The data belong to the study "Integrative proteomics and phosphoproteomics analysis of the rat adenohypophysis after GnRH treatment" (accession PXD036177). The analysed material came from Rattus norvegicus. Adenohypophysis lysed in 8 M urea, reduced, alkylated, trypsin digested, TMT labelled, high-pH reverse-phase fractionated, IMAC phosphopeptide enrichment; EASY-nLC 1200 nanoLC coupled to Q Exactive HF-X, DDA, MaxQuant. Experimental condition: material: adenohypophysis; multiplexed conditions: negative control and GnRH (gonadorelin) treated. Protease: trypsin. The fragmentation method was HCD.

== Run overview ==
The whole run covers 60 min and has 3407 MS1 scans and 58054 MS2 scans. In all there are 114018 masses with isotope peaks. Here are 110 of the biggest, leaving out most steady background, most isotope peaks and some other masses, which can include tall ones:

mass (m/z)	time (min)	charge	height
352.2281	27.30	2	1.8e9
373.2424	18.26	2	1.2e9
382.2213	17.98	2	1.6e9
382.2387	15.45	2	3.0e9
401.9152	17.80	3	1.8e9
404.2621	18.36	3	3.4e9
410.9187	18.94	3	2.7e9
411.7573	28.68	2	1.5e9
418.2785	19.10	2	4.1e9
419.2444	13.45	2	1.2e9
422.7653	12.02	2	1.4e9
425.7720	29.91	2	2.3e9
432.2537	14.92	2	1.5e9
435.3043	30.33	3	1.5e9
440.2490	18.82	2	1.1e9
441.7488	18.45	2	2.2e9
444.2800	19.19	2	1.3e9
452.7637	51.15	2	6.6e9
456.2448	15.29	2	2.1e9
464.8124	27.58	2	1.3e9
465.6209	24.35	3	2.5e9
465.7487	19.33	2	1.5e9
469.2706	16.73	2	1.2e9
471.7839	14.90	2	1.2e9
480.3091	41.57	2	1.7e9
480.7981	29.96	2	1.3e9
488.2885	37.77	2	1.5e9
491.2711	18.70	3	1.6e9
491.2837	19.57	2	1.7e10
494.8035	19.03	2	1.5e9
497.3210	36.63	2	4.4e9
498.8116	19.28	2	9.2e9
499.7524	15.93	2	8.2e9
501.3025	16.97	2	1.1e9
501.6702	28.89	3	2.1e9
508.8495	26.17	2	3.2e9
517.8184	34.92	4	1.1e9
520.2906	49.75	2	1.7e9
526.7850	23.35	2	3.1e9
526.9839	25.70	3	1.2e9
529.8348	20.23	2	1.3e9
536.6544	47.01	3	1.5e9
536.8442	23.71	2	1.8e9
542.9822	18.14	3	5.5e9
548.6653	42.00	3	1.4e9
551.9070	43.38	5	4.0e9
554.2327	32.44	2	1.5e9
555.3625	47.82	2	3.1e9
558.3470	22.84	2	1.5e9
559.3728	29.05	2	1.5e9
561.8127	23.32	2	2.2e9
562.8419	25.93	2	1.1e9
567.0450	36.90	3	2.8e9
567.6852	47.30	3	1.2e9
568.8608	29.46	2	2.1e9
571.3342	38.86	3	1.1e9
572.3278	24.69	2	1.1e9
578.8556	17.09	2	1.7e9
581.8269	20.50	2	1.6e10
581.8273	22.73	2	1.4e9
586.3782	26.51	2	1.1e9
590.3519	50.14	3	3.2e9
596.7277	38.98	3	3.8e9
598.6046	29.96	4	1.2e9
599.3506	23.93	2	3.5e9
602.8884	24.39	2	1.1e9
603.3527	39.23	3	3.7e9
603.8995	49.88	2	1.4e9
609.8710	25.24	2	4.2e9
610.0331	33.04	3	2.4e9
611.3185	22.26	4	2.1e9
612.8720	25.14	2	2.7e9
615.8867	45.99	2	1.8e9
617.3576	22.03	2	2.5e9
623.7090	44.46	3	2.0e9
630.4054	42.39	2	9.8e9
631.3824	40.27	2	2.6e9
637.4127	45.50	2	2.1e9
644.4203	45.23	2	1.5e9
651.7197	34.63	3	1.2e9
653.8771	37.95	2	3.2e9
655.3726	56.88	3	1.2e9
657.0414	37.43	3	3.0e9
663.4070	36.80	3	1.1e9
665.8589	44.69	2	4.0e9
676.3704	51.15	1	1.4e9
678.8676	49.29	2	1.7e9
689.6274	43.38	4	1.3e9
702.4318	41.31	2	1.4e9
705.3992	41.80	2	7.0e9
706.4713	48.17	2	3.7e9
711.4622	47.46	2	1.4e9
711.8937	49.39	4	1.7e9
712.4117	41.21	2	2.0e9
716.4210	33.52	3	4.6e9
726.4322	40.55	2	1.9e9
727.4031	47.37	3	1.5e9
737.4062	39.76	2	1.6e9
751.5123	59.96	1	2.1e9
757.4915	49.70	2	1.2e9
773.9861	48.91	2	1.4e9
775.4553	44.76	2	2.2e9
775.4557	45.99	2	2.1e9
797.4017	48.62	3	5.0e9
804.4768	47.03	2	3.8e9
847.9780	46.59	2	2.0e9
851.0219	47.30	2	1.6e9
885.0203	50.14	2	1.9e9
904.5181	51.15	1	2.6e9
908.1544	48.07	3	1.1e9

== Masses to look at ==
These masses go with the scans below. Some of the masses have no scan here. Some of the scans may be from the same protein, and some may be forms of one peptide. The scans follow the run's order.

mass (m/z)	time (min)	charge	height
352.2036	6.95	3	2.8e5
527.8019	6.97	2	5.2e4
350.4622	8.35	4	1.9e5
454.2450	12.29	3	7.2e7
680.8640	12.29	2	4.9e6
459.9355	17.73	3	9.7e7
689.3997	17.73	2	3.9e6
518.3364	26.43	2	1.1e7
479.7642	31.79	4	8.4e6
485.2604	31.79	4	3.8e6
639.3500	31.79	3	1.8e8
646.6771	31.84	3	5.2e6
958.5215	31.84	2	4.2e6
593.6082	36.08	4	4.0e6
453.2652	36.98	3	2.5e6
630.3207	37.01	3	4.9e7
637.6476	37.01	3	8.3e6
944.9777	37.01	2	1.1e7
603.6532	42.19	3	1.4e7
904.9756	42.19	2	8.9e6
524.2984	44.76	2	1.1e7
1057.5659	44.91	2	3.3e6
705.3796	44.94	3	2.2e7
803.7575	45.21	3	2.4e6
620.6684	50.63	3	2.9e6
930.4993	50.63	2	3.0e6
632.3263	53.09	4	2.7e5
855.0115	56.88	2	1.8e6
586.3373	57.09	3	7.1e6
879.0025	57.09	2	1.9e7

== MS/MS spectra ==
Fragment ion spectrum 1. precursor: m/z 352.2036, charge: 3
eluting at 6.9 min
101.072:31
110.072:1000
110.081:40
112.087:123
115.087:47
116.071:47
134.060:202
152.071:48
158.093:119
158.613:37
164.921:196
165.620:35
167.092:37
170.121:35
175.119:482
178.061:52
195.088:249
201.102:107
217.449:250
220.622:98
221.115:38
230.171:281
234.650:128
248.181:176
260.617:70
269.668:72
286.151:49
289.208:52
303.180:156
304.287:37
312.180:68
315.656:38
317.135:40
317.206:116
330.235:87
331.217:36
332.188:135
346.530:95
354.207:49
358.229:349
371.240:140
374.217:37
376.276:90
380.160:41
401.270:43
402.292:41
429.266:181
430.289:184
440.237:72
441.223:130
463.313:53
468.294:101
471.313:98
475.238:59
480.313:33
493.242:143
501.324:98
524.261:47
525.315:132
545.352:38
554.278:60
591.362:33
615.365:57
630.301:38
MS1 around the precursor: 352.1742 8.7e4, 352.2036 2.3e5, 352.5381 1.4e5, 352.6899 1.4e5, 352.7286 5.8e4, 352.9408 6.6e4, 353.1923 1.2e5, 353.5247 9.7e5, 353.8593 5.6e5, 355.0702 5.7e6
Assignment: [TMT6plex]-SLANHQR
Estimated probability: 99%
From: Zinc finger protein 646 (Zfp646, A0ABK0M1T0)
Labelled peaks:
110.072 → imm. H
175.119 → y1
230.171 → intact tag
430.289 → b2
303.180 → y2
112.087 → imm. R-NH3
158.093 → y1-NH3
317.206 → b1
220.622 → y3^2+
501.324 → b3
346.530 → p-NH3^3+
440.237 → y3
554.278 → y4
615.365 → b4
289.208 → a1
286.151 → y2-NH3
402.292 → a2
101.072 → imm. Q

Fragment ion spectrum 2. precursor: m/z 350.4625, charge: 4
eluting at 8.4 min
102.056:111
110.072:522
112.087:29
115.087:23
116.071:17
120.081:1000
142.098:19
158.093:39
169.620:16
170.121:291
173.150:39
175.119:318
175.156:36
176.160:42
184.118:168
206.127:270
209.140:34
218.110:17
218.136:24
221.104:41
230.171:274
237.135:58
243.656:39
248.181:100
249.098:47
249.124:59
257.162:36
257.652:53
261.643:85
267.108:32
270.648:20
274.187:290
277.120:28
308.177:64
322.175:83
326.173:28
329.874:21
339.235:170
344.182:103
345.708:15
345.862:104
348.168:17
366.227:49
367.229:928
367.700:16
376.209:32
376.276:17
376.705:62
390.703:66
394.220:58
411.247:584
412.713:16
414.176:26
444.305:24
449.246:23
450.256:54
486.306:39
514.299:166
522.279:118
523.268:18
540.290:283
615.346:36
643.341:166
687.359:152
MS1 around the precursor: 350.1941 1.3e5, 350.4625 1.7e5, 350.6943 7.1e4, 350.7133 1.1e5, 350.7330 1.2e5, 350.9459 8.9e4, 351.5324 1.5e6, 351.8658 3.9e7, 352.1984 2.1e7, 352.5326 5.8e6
Assignment: no reliable match

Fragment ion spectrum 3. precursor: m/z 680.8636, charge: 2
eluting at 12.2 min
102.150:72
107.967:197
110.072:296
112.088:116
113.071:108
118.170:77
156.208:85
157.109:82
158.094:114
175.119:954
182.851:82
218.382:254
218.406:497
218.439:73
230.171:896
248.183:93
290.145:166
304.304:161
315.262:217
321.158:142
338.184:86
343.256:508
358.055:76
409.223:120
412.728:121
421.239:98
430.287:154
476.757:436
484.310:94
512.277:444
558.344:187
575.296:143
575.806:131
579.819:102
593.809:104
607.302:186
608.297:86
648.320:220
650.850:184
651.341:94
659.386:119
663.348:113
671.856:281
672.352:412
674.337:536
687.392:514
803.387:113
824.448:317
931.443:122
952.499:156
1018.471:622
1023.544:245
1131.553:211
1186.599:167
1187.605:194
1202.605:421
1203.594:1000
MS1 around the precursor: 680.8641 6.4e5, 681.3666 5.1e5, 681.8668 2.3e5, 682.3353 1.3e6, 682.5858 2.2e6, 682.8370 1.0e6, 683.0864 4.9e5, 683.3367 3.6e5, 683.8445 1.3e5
Assignment: [TMT6plex]-LSQEHQAYR
Estimated probability: 99%
From: Bis(5'-nucleosyl)-tetraphosphatase [asymmetrical] (Nudt2, Q6PEC0)
Labelled peaks:
175.119 → y1
230.171 → intact tag
1018.471 → y8
674.337 → y5
687.392 → b4
343.256 → b1
512.277 → b7^2+
476.757 → b6^2+
672.352 → p-NH3^2+
824.448 → b5
110.072 → imm. H
671.856 → p-H2O^2+
1023.544 → b7
315.262 → a1
1187.605 → b8 M+1
558.344 → b3
1186.599 → b8
952.499 → b6
430.287 → b2
321.158 → y2-NH3
931.443 → y7
412.728 → b5^2+
409.223 → y3
112.088 → imm. R-NH3
158.094 → y1-NH3
803.387 → y6
593.809 → b8^2+
338.184 → y2
157.109 → y1-H2O

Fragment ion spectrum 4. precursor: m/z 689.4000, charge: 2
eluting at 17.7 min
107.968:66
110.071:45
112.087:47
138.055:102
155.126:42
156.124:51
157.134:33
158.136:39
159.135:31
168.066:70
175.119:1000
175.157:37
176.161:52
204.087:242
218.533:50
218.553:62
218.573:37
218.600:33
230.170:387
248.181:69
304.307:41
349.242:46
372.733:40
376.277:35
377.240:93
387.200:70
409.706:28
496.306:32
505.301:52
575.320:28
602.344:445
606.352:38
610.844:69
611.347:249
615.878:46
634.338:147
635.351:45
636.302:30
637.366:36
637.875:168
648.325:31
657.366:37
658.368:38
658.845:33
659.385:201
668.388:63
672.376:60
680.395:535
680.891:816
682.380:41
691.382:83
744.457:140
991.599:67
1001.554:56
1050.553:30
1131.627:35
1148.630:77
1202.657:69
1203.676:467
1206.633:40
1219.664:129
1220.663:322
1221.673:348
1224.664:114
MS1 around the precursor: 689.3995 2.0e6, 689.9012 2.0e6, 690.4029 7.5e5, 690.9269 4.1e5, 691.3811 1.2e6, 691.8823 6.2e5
Assignment: [TMT6plex]-FQEK[TMT6plex]PDR
Estimated probability: 90%
From: Secernin-1 (Scrn1, Q6AY84)
Labelled peaks:
175.119 → y1
680.891 → p-NH3^2+
680.395 → p-H2O^2+
1203.676 → b6
602.344 → b6^2+
230.170 → intact tag
634.338 → b3
744.457 → y4
377.240 → b1
387.200 → y3
991.599 → b4
1001.554 → y6
505.301 → b2
112.087 → imm. R-NH3
349.242 → a1
372.733 → y4^2+
606.352 → a3
496.306 → b4^2+

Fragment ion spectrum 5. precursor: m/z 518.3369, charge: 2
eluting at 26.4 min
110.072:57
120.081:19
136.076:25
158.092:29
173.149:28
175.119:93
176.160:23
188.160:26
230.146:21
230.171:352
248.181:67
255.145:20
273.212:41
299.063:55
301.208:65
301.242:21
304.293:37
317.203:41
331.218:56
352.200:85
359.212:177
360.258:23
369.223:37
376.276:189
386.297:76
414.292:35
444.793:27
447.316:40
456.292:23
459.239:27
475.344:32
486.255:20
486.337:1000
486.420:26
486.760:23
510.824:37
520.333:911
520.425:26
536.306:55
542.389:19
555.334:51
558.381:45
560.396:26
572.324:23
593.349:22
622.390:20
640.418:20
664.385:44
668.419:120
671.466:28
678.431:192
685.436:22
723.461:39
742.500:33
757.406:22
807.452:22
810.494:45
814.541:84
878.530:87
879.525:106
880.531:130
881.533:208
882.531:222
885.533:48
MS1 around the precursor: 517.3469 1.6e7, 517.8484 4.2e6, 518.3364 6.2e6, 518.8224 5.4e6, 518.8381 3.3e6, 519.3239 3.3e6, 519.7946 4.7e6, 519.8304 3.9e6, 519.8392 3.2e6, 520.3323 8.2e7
Assignment: no peptide assigned

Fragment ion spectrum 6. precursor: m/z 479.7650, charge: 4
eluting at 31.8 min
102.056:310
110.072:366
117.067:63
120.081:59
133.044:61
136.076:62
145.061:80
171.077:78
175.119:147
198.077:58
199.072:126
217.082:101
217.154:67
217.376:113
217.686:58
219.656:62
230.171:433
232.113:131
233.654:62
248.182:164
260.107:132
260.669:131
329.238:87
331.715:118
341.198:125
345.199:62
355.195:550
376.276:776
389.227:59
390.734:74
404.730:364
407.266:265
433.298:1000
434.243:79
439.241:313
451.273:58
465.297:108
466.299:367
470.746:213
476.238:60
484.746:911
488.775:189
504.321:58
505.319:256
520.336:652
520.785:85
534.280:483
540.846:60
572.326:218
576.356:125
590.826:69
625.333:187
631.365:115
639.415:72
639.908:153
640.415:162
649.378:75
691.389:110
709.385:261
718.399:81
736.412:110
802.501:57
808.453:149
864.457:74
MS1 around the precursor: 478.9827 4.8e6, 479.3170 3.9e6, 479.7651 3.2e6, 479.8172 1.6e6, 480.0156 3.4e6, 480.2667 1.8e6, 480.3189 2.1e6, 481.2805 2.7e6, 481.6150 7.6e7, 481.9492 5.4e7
Assignment: [TMT6plex]-DLNHVC[Carbamidomethyl]VISESGK[TMT6plex]
Estimated probability: 99%
From: Hypoxanthine-guanine phosphoribosyltransferase (Hprt1, P27605)
Labelled peaks:
433.298 → y2
484.746 → b6^2+
376.276 → y1
520.336 → y3
355.195 → b4^2+
534.280 → b7^2+
230.171 → intact tag
110.072 → imm. H
404.730 → b5^2+
102.056 → imm. E
709.385 → b4
572.326 → b3
625.333 → b9-H2O^2+
808.453 → b5
260.107 → int VC[Carbamidomethyl]
260.669 → y3^2+
232.113 → int VC[Carbamidomethyl]-CO
199.072 → int SE-H2O
631.365 → y4-H2O
736.412 → y5
217.082 → int SE
718.399 → y5-H2O
145.061 → int SG
649.378 → y4
590.826 → b8^2+
217.154 → y2^2+
117.067 → int SG-CO
345.199 → b1
133.044 → imm. C(cam)
476.238 → b6-NH3^2+

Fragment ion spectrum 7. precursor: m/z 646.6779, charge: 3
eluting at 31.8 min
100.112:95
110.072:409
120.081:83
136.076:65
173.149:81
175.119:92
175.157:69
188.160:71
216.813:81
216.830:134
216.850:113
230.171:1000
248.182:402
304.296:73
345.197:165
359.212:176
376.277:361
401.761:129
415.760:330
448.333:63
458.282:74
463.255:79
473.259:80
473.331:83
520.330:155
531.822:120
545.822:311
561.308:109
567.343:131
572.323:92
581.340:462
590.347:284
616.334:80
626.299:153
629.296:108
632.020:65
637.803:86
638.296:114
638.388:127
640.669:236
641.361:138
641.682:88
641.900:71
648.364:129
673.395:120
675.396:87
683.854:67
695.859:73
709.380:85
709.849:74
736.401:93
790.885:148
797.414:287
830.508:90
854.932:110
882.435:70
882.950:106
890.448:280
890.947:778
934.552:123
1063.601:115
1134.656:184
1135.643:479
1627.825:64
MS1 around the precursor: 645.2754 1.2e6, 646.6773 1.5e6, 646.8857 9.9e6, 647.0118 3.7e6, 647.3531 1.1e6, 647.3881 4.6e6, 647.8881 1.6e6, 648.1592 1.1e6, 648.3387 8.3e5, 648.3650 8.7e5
Relative to scan 6, this peptide measures about 21.98 Da heavier. The peaks in common include scan 6's b1, b3, b4, y1 and y3.
Assignment: [TMT6plex]-DLNHVC[Carbamidomethyl]VISESGK[TMT6plex], carrying a sodium ion in place of a proton (+21.982 Da) at an undetermined site
Estimated probability: 90%
From: Hypoxanthine-guanine phosphoribosyltransferase (Hprt1, P27605)
Labelled peaks:
230.171 → intact tag
110.072 → imm. H
376.277 → y1
797.414 → y12^2+
640.669 → p-H2O^3+
345.197 → b1
520.330 → y3
572.323 → b3
709.380 → b4
709.849 → b10^2+
458.282 → b2
683.854 → y10^2+

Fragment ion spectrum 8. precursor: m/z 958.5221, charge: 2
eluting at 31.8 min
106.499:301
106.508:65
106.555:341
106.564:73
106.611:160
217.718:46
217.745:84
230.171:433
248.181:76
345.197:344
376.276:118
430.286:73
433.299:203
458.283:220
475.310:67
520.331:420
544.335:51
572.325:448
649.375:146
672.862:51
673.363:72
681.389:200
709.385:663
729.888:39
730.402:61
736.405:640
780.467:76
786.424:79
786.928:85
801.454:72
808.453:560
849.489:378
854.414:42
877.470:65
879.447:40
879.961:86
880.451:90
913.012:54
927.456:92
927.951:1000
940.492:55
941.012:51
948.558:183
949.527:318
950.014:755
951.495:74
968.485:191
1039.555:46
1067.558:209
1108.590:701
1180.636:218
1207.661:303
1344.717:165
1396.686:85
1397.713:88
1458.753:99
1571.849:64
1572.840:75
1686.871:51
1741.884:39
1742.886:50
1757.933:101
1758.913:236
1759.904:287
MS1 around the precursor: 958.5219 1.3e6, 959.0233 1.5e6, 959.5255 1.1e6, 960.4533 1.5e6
Same neutral mass as scan 6, at another charge and at about the same time. Recurring here: scan 6's b3, b4, b5, y1, y2, y3, y4 and y5.
Assignment: [TMT6plex]-DLNHVC[Carbamidomethyl]VISESGK[TMT6plex]
Estimated probability: 99%
From: Hypoxanthine-guanine phosphoribosyltransferase (Hprt1, P27605)
Labelled peaks:
950.014 → p-NH3^2+
1108.590 → y8
709.385 → b4
736.405 → y5
808.453 → b5
572.325 → b3
230.171 → intact tag
520.331 → y3
849.489 → y6
345.197 → b1
1207.661 → y9
458.283 → b2
1180.636 → b8
1067.558 → b7
433.299 → y2
681.389 → a4
968.485 → b6
948.558 → y7
1344.717 → y10
649.375 → y4
376.276 → y1
1458.753 → y11
786.928 → y12^2+ M+1
786.424 → y12^2+
1572.840 → y12 M+1
430.286 → a2
673.363 → y10^2+ M+1
1571.849 → y12
940.492 → a6
672.862 → y10^2+
544.335 → a3
1039.555 → a7
729.888 → y11^2+

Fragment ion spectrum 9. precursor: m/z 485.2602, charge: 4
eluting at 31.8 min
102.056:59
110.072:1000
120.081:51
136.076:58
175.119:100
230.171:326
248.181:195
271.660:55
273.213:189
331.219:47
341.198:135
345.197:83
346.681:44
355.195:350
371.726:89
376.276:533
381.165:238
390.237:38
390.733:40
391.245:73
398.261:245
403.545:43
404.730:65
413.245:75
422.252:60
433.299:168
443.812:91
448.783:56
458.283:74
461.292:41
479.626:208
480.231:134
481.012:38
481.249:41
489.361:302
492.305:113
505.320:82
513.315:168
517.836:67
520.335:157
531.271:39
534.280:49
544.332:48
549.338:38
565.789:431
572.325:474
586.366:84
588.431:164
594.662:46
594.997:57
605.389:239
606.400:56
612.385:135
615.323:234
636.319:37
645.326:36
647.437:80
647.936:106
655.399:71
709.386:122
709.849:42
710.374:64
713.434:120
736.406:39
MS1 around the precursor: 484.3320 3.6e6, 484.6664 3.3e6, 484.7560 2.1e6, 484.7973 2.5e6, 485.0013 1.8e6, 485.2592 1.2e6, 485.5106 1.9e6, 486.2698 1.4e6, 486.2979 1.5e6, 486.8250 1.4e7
The same neutral mass and time as scan 7, whose b2, b3, b4, b10^2+ and y3 recur. So it is probably the same peptide, although on its own this scan gives no match.
Assignment: no reliable match

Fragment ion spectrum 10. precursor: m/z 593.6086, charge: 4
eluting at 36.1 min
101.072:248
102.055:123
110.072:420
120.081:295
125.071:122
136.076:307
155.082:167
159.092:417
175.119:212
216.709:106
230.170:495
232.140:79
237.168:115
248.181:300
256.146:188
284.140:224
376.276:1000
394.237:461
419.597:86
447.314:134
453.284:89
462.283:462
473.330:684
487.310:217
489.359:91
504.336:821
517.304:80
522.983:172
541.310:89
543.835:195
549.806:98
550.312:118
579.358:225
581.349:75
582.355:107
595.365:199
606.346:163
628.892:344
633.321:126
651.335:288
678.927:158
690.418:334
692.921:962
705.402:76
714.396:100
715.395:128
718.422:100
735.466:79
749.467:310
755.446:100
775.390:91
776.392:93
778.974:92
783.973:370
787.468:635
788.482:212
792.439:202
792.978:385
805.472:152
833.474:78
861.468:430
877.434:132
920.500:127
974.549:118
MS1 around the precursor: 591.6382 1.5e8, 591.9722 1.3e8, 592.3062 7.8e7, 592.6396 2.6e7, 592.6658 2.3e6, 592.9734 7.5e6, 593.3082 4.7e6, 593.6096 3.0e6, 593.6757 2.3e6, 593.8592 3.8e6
Assignment: [TMT6plex]-K[TMT6plex]RDEVAVQLSPWQK[TMT6plex]
Estimated probability: 95%
From: Nuclear transcription factor, X-box binding-like 1 (Nfxl1, F1LNF3)
Labelled peaks:
376.276 → y1
692.921 → b8^2+
504.336 → y2
787.468 → y4
230.170 → intact tag
462.283 → b8^3+
394.237 → y4^2+
159.092 → imm. W
792.978 → b10^2+
783.973 → b10-H2O^2+
628.892 → b7^2+
690.418 → y3
749.467 → b9^2+
101.072 → imm. Q
579.358 → b6^2+
284.140 → int PW
487.310 → y2-NH3
543.835 → b5^2+
256.146 → int PW-CO
102.055 → imm. E
419.597 → b7^3+

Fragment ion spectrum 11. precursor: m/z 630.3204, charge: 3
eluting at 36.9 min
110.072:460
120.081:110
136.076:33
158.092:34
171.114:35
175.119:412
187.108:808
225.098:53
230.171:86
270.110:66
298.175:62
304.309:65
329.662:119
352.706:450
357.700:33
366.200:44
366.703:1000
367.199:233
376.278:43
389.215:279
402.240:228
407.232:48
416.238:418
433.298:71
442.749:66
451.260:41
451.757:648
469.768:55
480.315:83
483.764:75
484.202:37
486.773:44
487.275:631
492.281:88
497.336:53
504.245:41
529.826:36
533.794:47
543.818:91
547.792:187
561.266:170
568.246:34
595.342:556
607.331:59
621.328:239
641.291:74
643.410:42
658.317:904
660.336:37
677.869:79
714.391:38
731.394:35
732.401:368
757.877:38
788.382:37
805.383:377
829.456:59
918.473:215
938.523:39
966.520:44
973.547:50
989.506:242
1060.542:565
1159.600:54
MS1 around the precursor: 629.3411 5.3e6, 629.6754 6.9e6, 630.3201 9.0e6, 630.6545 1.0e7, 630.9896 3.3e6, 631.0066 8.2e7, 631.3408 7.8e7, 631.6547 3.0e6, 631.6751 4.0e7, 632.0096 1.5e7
Assignment: [TMT6plex]-ATLQEGHQFLC[Carbamidomethyl]STPA
Estimated probability: 99%
From: Bis(5'-nucleosyl)-tetraphosphatase [asymmetrical] (Nudt2, Q6PEC0)
Labelled peaks:
187.108 → y2
110.072 → imm. H
621.328 → b9^2+
547.792 → b8^2+
120.081 → imm. F
230.171 → intact tag
677.869 → b10^2+
483.764 → b7^2+
829.456 → b6
966.520 → b7
938.523 → a7
Further peaks fit a co-eluting peptide: [TMT6plex]-HLDHVAALFPGDVDR (3+, m/z 631.01): y1 175.119, y3 389.215, b2 480.315, y4 504.245, y5 561.266, b3 595.342, y6 658.317, b4 732.401, y7 805.383, y8 918.473, b7 973.547, y9 989.506, y10 1060.542

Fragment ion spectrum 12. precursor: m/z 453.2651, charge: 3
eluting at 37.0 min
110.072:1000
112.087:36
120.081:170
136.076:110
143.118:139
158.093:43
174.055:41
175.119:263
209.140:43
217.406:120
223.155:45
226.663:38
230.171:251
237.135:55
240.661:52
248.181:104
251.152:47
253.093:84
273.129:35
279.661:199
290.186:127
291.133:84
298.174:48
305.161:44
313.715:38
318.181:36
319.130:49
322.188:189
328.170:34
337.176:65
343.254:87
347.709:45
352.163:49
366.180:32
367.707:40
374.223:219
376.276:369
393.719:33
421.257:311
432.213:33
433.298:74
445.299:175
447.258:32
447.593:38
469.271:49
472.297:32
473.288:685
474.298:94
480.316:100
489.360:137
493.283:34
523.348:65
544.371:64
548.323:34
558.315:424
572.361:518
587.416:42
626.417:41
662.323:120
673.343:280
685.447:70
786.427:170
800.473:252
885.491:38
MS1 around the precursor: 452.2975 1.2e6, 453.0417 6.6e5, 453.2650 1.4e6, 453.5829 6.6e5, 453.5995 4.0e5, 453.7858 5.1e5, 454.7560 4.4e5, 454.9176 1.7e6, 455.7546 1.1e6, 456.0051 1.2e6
Assignment: [TMT6plex]-GSVVLDHVFR
Estimated probability: 99%
From: Band 4.1-like protein 4A (Epb41l4a, A0A0G2JW20)
Labelled peaks:
110.072 → imm. H
473.288 → b3
572.361 → b4
558.315 → y4
421.257 → y3
673.343 → y5
175.119 → y1
800.473 → b6
230.171 → intact tag
374.223 → b2
279.661 → y4^2+
322.188 → y2
445.299 → a3
786.427 → y6
120.081 → imm. F
253.093 → int DH
685.447 → b5
337.176 → y5^2+
544.371 → a4
237.135 → int HV
352.163 → int DHV
469.271 → b7^2+
305.161 → y2-NH3
209.140 → int HV-CO
158.093 → y1-NH3
885.491 → y7
447.593 → p-NH3^3+
112.087 → imm. R-NH3
328.170 → y5-H2O^2+
393.719 → y6^2+
366.180 → int LDH
447.258 → p-H2O^3+

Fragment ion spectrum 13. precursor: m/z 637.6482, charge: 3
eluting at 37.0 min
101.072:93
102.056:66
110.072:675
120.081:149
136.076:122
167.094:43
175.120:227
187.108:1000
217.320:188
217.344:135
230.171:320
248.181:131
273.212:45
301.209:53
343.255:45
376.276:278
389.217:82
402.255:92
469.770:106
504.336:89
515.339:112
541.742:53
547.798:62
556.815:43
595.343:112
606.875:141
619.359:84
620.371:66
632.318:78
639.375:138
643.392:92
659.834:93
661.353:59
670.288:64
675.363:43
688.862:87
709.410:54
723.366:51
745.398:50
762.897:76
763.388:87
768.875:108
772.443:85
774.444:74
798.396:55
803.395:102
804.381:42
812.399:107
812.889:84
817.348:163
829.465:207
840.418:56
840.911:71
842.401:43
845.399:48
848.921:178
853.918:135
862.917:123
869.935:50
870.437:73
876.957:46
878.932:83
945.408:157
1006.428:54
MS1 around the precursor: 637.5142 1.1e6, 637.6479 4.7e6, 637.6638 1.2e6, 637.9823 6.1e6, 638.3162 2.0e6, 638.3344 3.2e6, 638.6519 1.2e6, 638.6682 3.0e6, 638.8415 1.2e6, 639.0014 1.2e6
Assignment: no peptide assigned

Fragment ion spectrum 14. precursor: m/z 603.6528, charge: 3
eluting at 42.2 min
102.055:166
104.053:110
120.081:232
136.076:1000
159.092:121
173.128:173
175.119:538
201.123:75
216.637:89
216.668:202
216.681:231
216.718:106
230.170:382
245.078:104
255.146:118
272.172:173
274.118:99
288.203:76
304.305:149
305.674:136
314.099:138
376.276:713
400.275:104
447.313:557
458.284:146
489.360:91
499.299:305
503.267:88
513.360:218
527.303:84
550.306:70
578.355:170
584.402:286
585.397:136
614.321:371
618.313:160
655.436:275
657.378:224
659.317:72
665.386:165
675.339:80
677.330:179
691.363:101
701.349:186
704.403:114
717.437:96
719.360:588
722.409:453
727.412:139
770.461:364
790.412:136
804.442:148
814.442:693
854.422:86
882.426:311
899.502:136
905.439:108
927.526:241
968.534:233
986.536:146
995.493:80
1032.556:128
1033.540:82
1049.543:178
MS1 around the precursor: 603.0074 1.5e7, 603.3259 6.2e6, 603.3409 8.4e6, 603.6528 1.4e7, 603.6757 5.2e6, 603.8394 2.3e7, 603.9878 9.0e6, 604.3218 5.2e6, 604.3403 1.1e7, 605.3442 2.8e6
Assignment: [TMT6plex]-VEC[Carbamidomethyl]TYISIDQVPR
Estimated probability: 99%
From: Secernin-1 (Scrn1, Q6AY84)
Labelled peaks:
136.076 → imm. Y
814.442 → y7
719.360 → b4
175.119 → y1
230.170 → intact tag
614.321 → y5
882.426 → b5
499.299 → y4
927.526 → y8
701.349 → b4-H2O
272.172 → y2
102.055 → imm. E
618.313 → b3
458.284 → b2
727.412 → y6
255.146 → y2-NH3
691.363 → a4
Further peaks fit a co-eluting peptide: [TMT6plex]-GILAADESVGSMAK[TMT6plex] (3+, m/z 603.01): y1 376.276, b2 400.275, y2 447.313, b3 513.360, y3 578.355, b5 655.436, y4 665.386, y5 722.409, b6 770.461, b7 899.502, b8 986.536

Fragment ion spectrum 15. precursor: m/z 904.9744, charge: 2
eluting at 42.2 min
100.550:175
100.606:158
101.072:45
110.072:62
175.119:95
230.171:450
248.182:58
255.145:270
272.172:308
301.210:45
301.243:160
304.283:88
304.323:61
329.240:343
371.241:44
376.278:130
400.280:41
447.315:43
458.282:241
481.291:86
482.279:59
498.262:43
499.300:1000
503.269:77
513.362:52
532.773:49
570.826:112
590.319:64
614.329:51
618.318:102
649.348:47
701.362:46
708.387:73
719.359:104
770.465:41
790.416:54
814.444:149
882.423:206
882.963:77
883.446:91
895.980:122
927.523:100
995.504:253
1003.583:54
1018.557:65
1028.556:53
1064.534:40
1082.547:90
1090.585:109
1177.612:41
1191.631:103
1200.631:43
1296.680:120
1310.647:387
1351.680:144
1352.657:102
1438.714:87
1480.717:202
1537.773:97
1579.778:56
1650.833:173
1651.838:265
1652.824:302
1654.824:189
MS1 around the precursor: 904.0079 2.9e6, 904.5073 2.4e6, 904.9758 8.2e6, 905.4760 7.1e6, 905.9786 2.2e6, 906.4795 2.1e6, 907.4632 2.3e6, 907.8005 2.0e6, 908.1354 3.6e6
The same neutral mass as scan 14, at another charge and at about the same time. The peaks in common include scan 14's b4, b5, y1, y2, y4, y5, y7 and y8.
Assignment: [TMT6plex]-VEC[Carbamidomethyl]TYISIDQVPR
Estimated probability: 99%
From: Secernin-1 (Scrn1, Q6AY84)
Labelled peaks:
499.300 → y4
230.171 → intact tag
1310.647 → b9
329.240 → b1
272.172 → y2
255.145 → y2-NH3
995.504 → b6
458.282 → b2
882.423 → b5
1480.717 → y12
301.243 → a1
814.444 → y7
1351.680 → y11
895.980 → p-H2O^2+
1090.585 → y9
719.359 → b4
1191.631 → y10
618.318 → b3
927.523 → y8
1537.773 → b11
175.119 → y1
1082.547 → b7
1438.714 → b10
481.291 → y4-H2O
590.319 → a3
482.279 → y4-NH3
614.329 → y5
701.362 → b4-H2O
101.072 → imm. Q
371.241 → y3
1177.612 → b8-H2O
1064.534 → b7-H2O

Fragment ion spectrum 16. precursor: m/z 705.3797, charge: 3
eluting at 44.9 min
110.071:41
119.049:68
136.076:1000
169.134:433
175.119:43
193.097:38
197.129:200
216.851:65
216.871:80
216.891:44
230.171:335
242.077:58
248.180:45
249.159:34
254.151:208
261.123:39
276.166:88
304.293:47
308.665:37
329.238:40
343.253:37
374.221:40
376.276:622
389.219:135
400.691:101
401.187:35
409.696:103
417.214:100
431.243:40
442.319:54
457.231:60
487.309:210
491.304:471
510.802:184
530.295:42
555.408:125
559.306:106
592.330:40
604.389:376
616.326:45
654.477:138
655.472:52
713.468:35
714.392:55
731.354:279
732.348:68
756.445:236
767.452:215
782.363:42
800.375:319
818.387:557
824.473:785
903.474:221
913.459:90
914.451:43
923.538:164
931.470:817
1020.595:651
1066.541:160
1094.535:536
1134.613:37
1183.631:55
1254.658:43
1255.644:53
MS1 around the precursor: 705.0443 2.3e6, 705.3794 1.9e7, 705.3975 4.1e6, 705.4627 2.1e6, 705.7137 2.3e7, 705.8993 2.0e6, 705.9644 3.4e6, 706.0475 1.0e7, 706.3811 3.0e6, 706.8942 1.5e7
Assignment: [TMT6plex]-GSGQGDSLYPVGYLDK[TMT6plex]
Estimated probability: 99%
From: ER membrane protein complex subunit 4 (Emc4, A6HP48)
Labelled peaks:
136.076 → imm. Y
931.470 → b8
824.473 → y5
1020.595 → y7
376.276 → y1
818.387 → b7
1094.535 → b9
491.304 → y2
169.134 → int PV-CO
604.389 → y3
230.171 → intact tag
800.375 → b7-H2O
731.354 → b6
903.474 → a8
767.452 → y4
254.151 → int PVG
197.129 → int PV
510.802 → y7^2+
923.538 → y6
1066.541 → a9
559.306 → b4
417.214 → int YPVG
913.459 → b8-H2O
616.326 → b5
914.451 → b8-NH3
530.295 → int PVGYL
592.330 → y8^2+
374.221 → b2
431.243 → b3
261.123 → int YP

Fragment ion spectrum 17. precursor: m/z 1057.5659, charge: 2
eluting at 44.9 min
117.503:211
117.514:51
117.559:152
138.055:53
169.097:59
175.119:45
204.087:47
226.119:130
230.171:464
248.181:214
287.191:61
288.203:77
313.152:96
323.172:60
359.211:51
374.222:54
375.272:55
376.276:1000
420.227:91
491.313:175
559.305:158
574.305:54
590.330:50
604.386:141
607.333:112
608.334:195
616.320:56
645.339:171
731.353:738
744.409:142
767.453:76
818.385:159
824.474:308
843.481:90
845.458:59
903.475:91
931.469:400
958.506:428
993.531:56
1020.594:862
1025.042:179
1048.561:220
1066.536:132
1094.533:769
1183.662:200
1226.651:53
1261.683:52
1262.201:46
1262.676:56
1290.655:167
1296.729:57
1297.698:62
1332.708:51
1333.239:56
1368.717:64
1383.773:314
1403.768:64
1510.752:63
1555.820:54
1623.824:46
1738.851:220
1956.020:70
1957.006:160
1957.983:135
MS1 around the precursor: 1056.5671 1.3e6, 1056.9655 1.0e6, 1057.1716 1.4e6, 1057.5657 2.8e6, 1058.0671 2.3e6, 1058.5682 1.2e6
The same neutral mass as scan 16, at another charge and at about the same time. Recurring here: that scan's b7, b8, b9, y1, y3, y4, y5 and y7.
Assignment: [TMT6plex]-GSGQGDSLYPVGYLDK[TMT6plex]
Estimated probability: 99%
From: ER membrane protein complex subunit 4 (Emc4, A6HP48)
Labelled peaks:
376.276 → y1
1020.594 → y7
1094.533 → b9
731.353 → b6
230.171 → intact tag
931.469 → b8
1383.773 → y10
824.474 → y5
1048.561 → p-H2O^2+
1738.851 → b15
1183.662 → y8
1290.655 → b11
818.385 → b7
559.305 → b4
604.386 → y3
1066.536 → a9
903.475 → a8
767.453 → y4
1510.752 → b13
287.191 → b1
616.320 → b5
374.222 → b2
1555.820 → y12
1623.824 → b14

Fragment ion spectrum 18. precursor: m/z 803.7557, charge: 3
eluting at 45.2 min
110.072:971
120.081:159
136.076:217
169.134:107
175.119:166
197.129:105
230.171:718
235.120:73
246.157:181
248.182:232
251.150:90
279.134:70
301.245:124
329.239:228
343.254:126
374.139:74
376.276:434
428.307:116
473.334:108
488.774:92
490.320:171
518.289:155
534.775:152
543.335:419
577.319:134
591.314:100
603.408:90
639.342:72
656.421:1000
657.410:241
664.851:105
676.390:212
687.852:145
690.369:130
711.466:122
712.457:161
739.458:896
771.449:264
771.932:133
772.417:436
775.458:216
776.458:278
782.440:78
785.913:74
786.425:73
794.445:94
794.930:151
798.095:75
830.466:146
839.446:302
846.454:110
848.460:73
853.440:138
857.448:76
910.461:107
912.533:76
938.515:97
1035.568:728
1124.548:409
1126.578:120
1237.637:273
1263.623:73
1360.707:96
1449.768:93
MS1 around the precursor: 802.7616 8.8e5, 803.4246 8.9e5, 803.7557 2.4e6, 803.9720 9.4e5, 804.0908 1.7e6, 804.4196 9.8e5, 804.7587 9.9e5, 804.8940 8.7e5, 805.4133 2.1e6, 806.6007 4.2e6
Assignment: [TMT6plex]-SLEMYGVDLHPVYGENK[TMT6plex]
Estimated probability: 98%
From: Band 4.1-like protein 4A (Epb41l4a, A0A0G2JW20)
Labelled peaks:
110.072 → imm. H
1035.568 → y7
230.171 → intact tag
376.276 → y1
1124.548 → b8
839.446 → y5
1237.637 → b9
136.076 → imm. Y
676.390 → y4
490.320 → y2
518.289 → y7^2+
687.852 → b10^2+
853.440 → b5
690.369 → b4
910.461 → b6
938.515 → y6
785.913 → b12^2+

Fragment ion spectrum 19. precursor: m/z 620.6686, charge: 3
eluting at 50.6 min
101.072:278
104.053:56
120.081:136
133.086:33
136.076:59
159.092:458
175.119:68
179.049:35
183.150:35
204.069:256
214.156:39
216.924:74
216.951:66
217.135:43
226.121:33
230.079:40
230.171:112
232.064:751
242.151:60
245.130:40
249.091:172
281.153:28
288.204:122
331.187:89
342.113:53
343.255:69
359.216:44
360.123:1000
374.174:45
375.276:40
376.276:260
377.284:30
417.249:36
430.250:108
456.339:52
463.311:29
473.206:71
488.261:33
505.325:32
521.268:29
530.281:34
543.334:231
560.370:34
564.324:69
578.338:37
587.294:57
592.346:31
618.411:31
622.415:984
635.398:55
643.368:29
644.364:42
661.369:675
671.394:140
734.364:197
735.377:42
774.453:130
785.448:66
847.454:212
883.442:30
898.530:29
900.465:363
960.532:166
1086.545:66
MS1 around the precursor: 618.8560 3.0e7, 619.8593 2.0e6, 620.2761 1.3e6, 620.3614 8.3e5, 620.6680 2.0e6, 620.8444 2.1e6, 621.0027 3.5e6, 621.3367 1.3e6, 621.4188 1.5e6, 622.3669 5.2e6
Assignment: [TMT6plex]-EALQNDWLPFELR
Estimated probability: 99%
From: UBX domain protein 6 (Ubxn6, A0A0G2K012)
Labelled peaks:
661.369 → y5
159.092 → imm. W
900.465 → b6
101.072 → imm. Q
543.334 → b3
960.532 → y7
671.394 → b4
120.081 → imm. F
774.453 → y6
288.204 → y2
230.171 → intact tag
430.250 → b2
331.187 → y5^2+
175.119 → y1
1086.545 → b7
374.174 → int PFE
359.216 → b1
417.249 → y3
883.442 → b6-NH3

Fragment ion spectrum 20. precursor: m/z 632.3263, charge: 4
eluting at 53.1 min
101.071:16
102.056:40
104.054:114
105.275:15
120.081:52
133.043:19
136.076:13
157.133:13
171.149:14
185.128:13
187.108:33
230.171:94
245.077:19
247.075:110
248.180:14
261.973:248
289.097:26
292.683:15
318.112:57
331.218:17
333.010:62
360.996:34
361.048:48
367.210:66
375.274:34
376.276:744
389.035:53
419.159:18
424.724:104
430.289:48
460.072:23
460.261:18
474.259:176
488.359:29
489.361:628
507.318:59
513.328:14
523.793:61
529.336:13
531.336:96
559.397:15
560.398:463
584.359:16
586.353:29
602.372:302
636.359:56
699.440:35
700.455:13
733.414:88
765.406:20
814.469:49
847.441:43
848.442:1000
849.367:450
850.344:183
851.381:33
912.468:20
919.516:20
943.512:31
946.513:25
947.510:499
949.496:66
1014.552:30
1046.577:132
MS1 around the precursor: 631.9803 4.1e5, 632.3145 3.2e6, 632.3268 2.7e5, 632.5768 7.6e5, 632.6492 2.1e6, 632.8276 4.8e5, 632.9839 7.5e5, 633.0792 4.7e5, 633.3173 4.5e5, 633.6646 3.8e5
Assignment: [TMT6plex]-WLGLDEAC[Carbamidomethyl]QLAQFEEMK[TMT6plex]
Estimated probability: 99%
From: Bis(5'-nucleosyl)-tetraphosphatase [asymmetrical] (Nudt2, Q6PEC0)
Labelled peaks:
376.276 → y1
104.054 → imm. M
230.171 → intact tag
507.318 → y2
636.359 → y3
120.081 → imm. F
814.469 → b5
102.056 → imm. E
699.440 → b4
943.512 → b6
1014.552 → b7
586.353 → b3
765.406 → y4
912.468 → y5
133.043 → imm. C(cam)
101.071 → imm. Q
529.336 → b2

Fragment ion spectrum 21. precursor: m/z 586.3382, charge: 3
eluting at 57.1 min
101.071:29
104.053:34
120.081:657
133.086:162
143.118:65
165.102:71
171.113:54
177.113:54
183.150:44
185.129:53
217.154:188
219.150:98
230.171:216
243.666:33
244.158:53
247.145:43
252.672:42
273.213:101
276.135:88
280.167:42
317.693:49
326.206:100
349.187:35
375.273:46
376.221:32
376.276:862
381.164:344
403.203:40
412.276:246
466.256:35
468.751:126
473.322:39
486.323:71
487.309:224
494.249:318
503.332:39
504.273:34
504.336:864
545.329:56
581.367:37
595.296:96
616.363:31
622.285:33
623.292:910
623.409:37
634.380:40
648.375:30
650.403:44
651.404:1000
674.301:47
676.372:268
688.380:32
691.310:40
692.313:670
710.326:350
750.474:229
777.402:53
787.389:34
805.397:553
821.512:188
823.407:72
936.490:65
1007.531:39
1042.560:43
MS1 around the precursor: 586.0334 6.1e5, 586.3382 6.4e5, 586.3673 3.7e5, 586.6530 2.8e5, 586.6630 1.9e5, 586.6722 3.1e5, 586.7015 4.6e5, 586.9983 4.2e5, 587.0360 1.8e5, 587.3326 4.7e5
Assignment: [TMT6plex]-C[Trioxidation]IESLIAVFQK[TMT6plex]
Estimated probability: 90%
From: Protein S100-A11 (S100a11, Q6B345)
Labelled peaks:
651.404 → y3
623.292 → b3
504.336 → y2
376.276 → y1
692.313 → b4-H2O
120.081 → imm. F
805.397 → b5-H2O
710.326 → b4
381.164 → b1
494.249 → b2
750.474 → y4
487.309 → y2-NH3
230.171 → intact tag
821.512 → y5
326.206 → y3^2+
219.150 → int VF-CO
595.296 → a3
276.135 → int FQ
823.407 → b5
486.323 → y2-H2O
936.490 → b6
143.118 → int AV-CO
171.113 → int AV
244.158 → y2-NH3^2+
185.129 → int IA
317.693 → y3-NH3^2+
247.145 → int VF
252.672 → y2^2+
634.380 → y3-NH3
1007.531 → b7
466.256 → a2
101.071 → imm. Q

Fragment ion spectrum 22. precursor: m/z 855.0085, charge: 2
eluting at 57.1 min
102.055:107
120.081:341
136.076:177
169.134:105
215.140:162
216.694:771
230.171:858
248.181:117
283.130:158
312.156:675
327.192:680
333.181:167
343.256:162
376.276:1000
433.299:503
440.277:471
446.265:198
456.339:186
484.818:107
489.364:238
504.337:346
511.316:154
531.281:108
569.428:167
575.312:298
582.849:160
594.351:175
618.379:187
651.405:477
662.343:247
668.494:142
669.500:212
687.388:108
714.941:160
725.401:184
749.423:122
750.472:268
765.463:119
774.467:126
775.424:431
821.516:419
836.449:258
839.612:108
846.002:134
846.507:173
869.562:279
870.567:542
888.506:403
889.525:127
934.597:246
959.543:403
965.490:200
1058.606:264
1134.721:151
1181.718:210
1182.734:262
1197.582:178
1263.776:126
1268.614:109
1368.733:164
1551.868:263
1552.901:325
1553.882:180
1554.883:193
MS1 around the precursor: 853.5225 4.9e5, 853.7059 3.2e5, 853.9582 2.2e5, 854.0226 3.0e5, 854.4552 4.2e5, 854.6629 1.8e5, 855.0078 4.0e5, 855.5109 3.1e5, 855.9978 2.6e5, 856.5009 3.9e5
Against scan 21, the neutral mass is about 47.99 Da lighter. Shared peaks include scan 21's y1, y2, y3, y4 and y5. Moved by the same mass: scan 21's b1 to 333.181, b2 to 446.265, b3 to 575.312, b4 to 662.343, b5 to 775.424.
Assignment: [TMT6plex]-CIESLIAVFQK[TMT6plex]
Estimated probability: 99%
From: Protein S100-A11 (S100a11, Q6B345)
Labelled peaks:
376.276 → y1
230.171 → intact tag
651.405 → y3
775.424 → b5
821.516 → y5
888.506 → b6
959.543 → b7
504.337 → y2
120.081 → imm. F
575.312 → b3
750.472 → y4
1058.606 → b8
662.343 → b4
934.597 → y6
446.265 → b2
846.507 → p-NH3^2+
333.181 → b1
1134.721 → y8
846.002 → p-H2O^2+
102.055 → imm. E

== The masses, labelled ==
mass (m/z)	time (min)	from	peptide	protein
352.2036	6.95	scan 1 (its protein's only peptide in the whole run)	[TMT6plex]-SLANHQR	Zfp646 (rests on one peptide)
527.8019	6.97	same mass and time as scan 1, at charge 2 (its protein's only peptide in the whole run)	[TMT6plex]-SLANHQR	Zfp646 (rests on one peptide)
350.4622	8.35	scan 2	unknown	-
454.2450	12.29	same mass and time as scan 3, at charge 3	[TMT6plex]-LSQEHQAYR	Nudt2
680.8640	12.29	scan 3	[TMT6plex]-LSQEHQAYR	Nudt2
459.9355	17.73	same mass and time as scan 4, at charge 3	[TMT6plex]-FQEK[TMT6plex]PDR	Scrn1
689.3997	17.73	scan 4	[TMT6plex]-FQEK[TMT6plex]PDR	Scrn1
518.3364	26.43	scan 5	unknown	-
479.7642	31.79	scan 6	[TMT6plex]-DLNHVC[Carbamidomethyl]VISESGK[TMT6plex]	Hprt1
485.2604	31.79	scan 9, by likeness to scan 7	[TMT6plex]-DLNHVC[Carbamidomethyl]VISESGK[TMT6plex] plus a sodium ion in place of a proton (+21.982 Da), site not determined	Hprt1
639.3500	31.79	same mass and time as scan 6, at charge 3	[TMT6plex]-DLNHVC[Carbamidomethyl]VISESGK[TMT6plex]	Hprt1
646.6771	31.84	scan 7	[TMT6plex]-DLNHVC[Carbamidomethyl]VISESGK[TMT6plex], carrying a sodium ion in place of a proton (+21.982 Da) at an undetermined site	Hprt1
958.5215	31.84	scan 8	[TMT6plex]-DLNHVC[Carbamidomethyl]VISESGK[TMT6plex]	Hprt1
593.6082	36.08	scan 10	[TMT6plex]-K[TMT6plex]RDEVAVQLSPWQK[TMT6plex]	Nfxl1
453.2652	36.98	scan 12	[TMT6plex]-GSVVLDHVFR	Epb41l4a
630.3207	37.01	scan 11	[TMT6plex]-ATLQEGHQFLC[Carbamidomethyl]STPA	Nudt2
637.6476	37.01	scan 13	unknown	-
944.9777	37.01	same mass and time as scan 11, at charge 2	[TMT6plex]-ATLQEGHQFLC[Carbamidomethyl]STPA	Nudt2
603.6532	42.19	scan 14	[TMT6plex]-VEC[Carbamidomethyl]TYISIDQVPR	Scrn1
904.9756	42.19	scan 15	[TMT6plex]-VEC[Carbamidomethyl]TYISIDQVPR	Scrn1
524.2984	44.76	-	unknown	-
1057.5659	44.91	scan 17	[TMT6plex]-GSGQGDSLYPVGYLDK[TMT6plex]	Emc4
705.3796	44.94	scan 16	[TMT6plex]-GSGQGDSLYPVGYLDK[TMT6plex]	Emc4
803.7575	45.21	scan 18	[TMT6plex]-SLEMYGVDLHPVYGENK[TMT6plex]	Epb41l4a
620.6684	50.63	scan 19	[TMT6plex]-EALQNDWLPFELR	Ubxn6
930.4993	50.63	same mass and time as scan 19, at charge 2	[TMT6plex]-EALQNDWLPFELR	Ubxn6
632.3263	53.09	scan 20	[TMT6plex]-WLGLDEAC[Carbamidomethyl]QLAQFEEMK[TMT6plex]	Nudt2
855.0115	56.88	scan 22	[TMT6plex]-CIESLIAVFQK[TMT6plex]	S100a11
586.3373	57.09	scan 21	[TMT6plex]-C[Trioxidation]IESLIAVFQK[TMT6plex]	S100a11
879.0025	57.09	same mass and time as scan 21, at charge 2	[TMT6plex]-C[Trioxidation]IESLIAVFQK[TMT6plex]	S100a11

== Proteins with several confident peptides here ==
- Scans 3, 11 and 20: 3 peptides of Bis(5'-nucleosyl)-tetraphosphatase [asymmetrical] (Nudt2, Q6PEC0). These scans cover residues 107-147 of its 147 residues.
- Scans 4, 14 and 15: 2 peptides of Secernin-1 (Scrn1, Q6AY84). These scans cover residues 52-64 and 337-343 of its 414 residues.
- Scans 12 and 18: 2 peptides of Band 4.1-like protein 4A (Epb41l4a, A0A0G2JW20). These scans cover residues 64-73 and 228-244 of its 714 residues.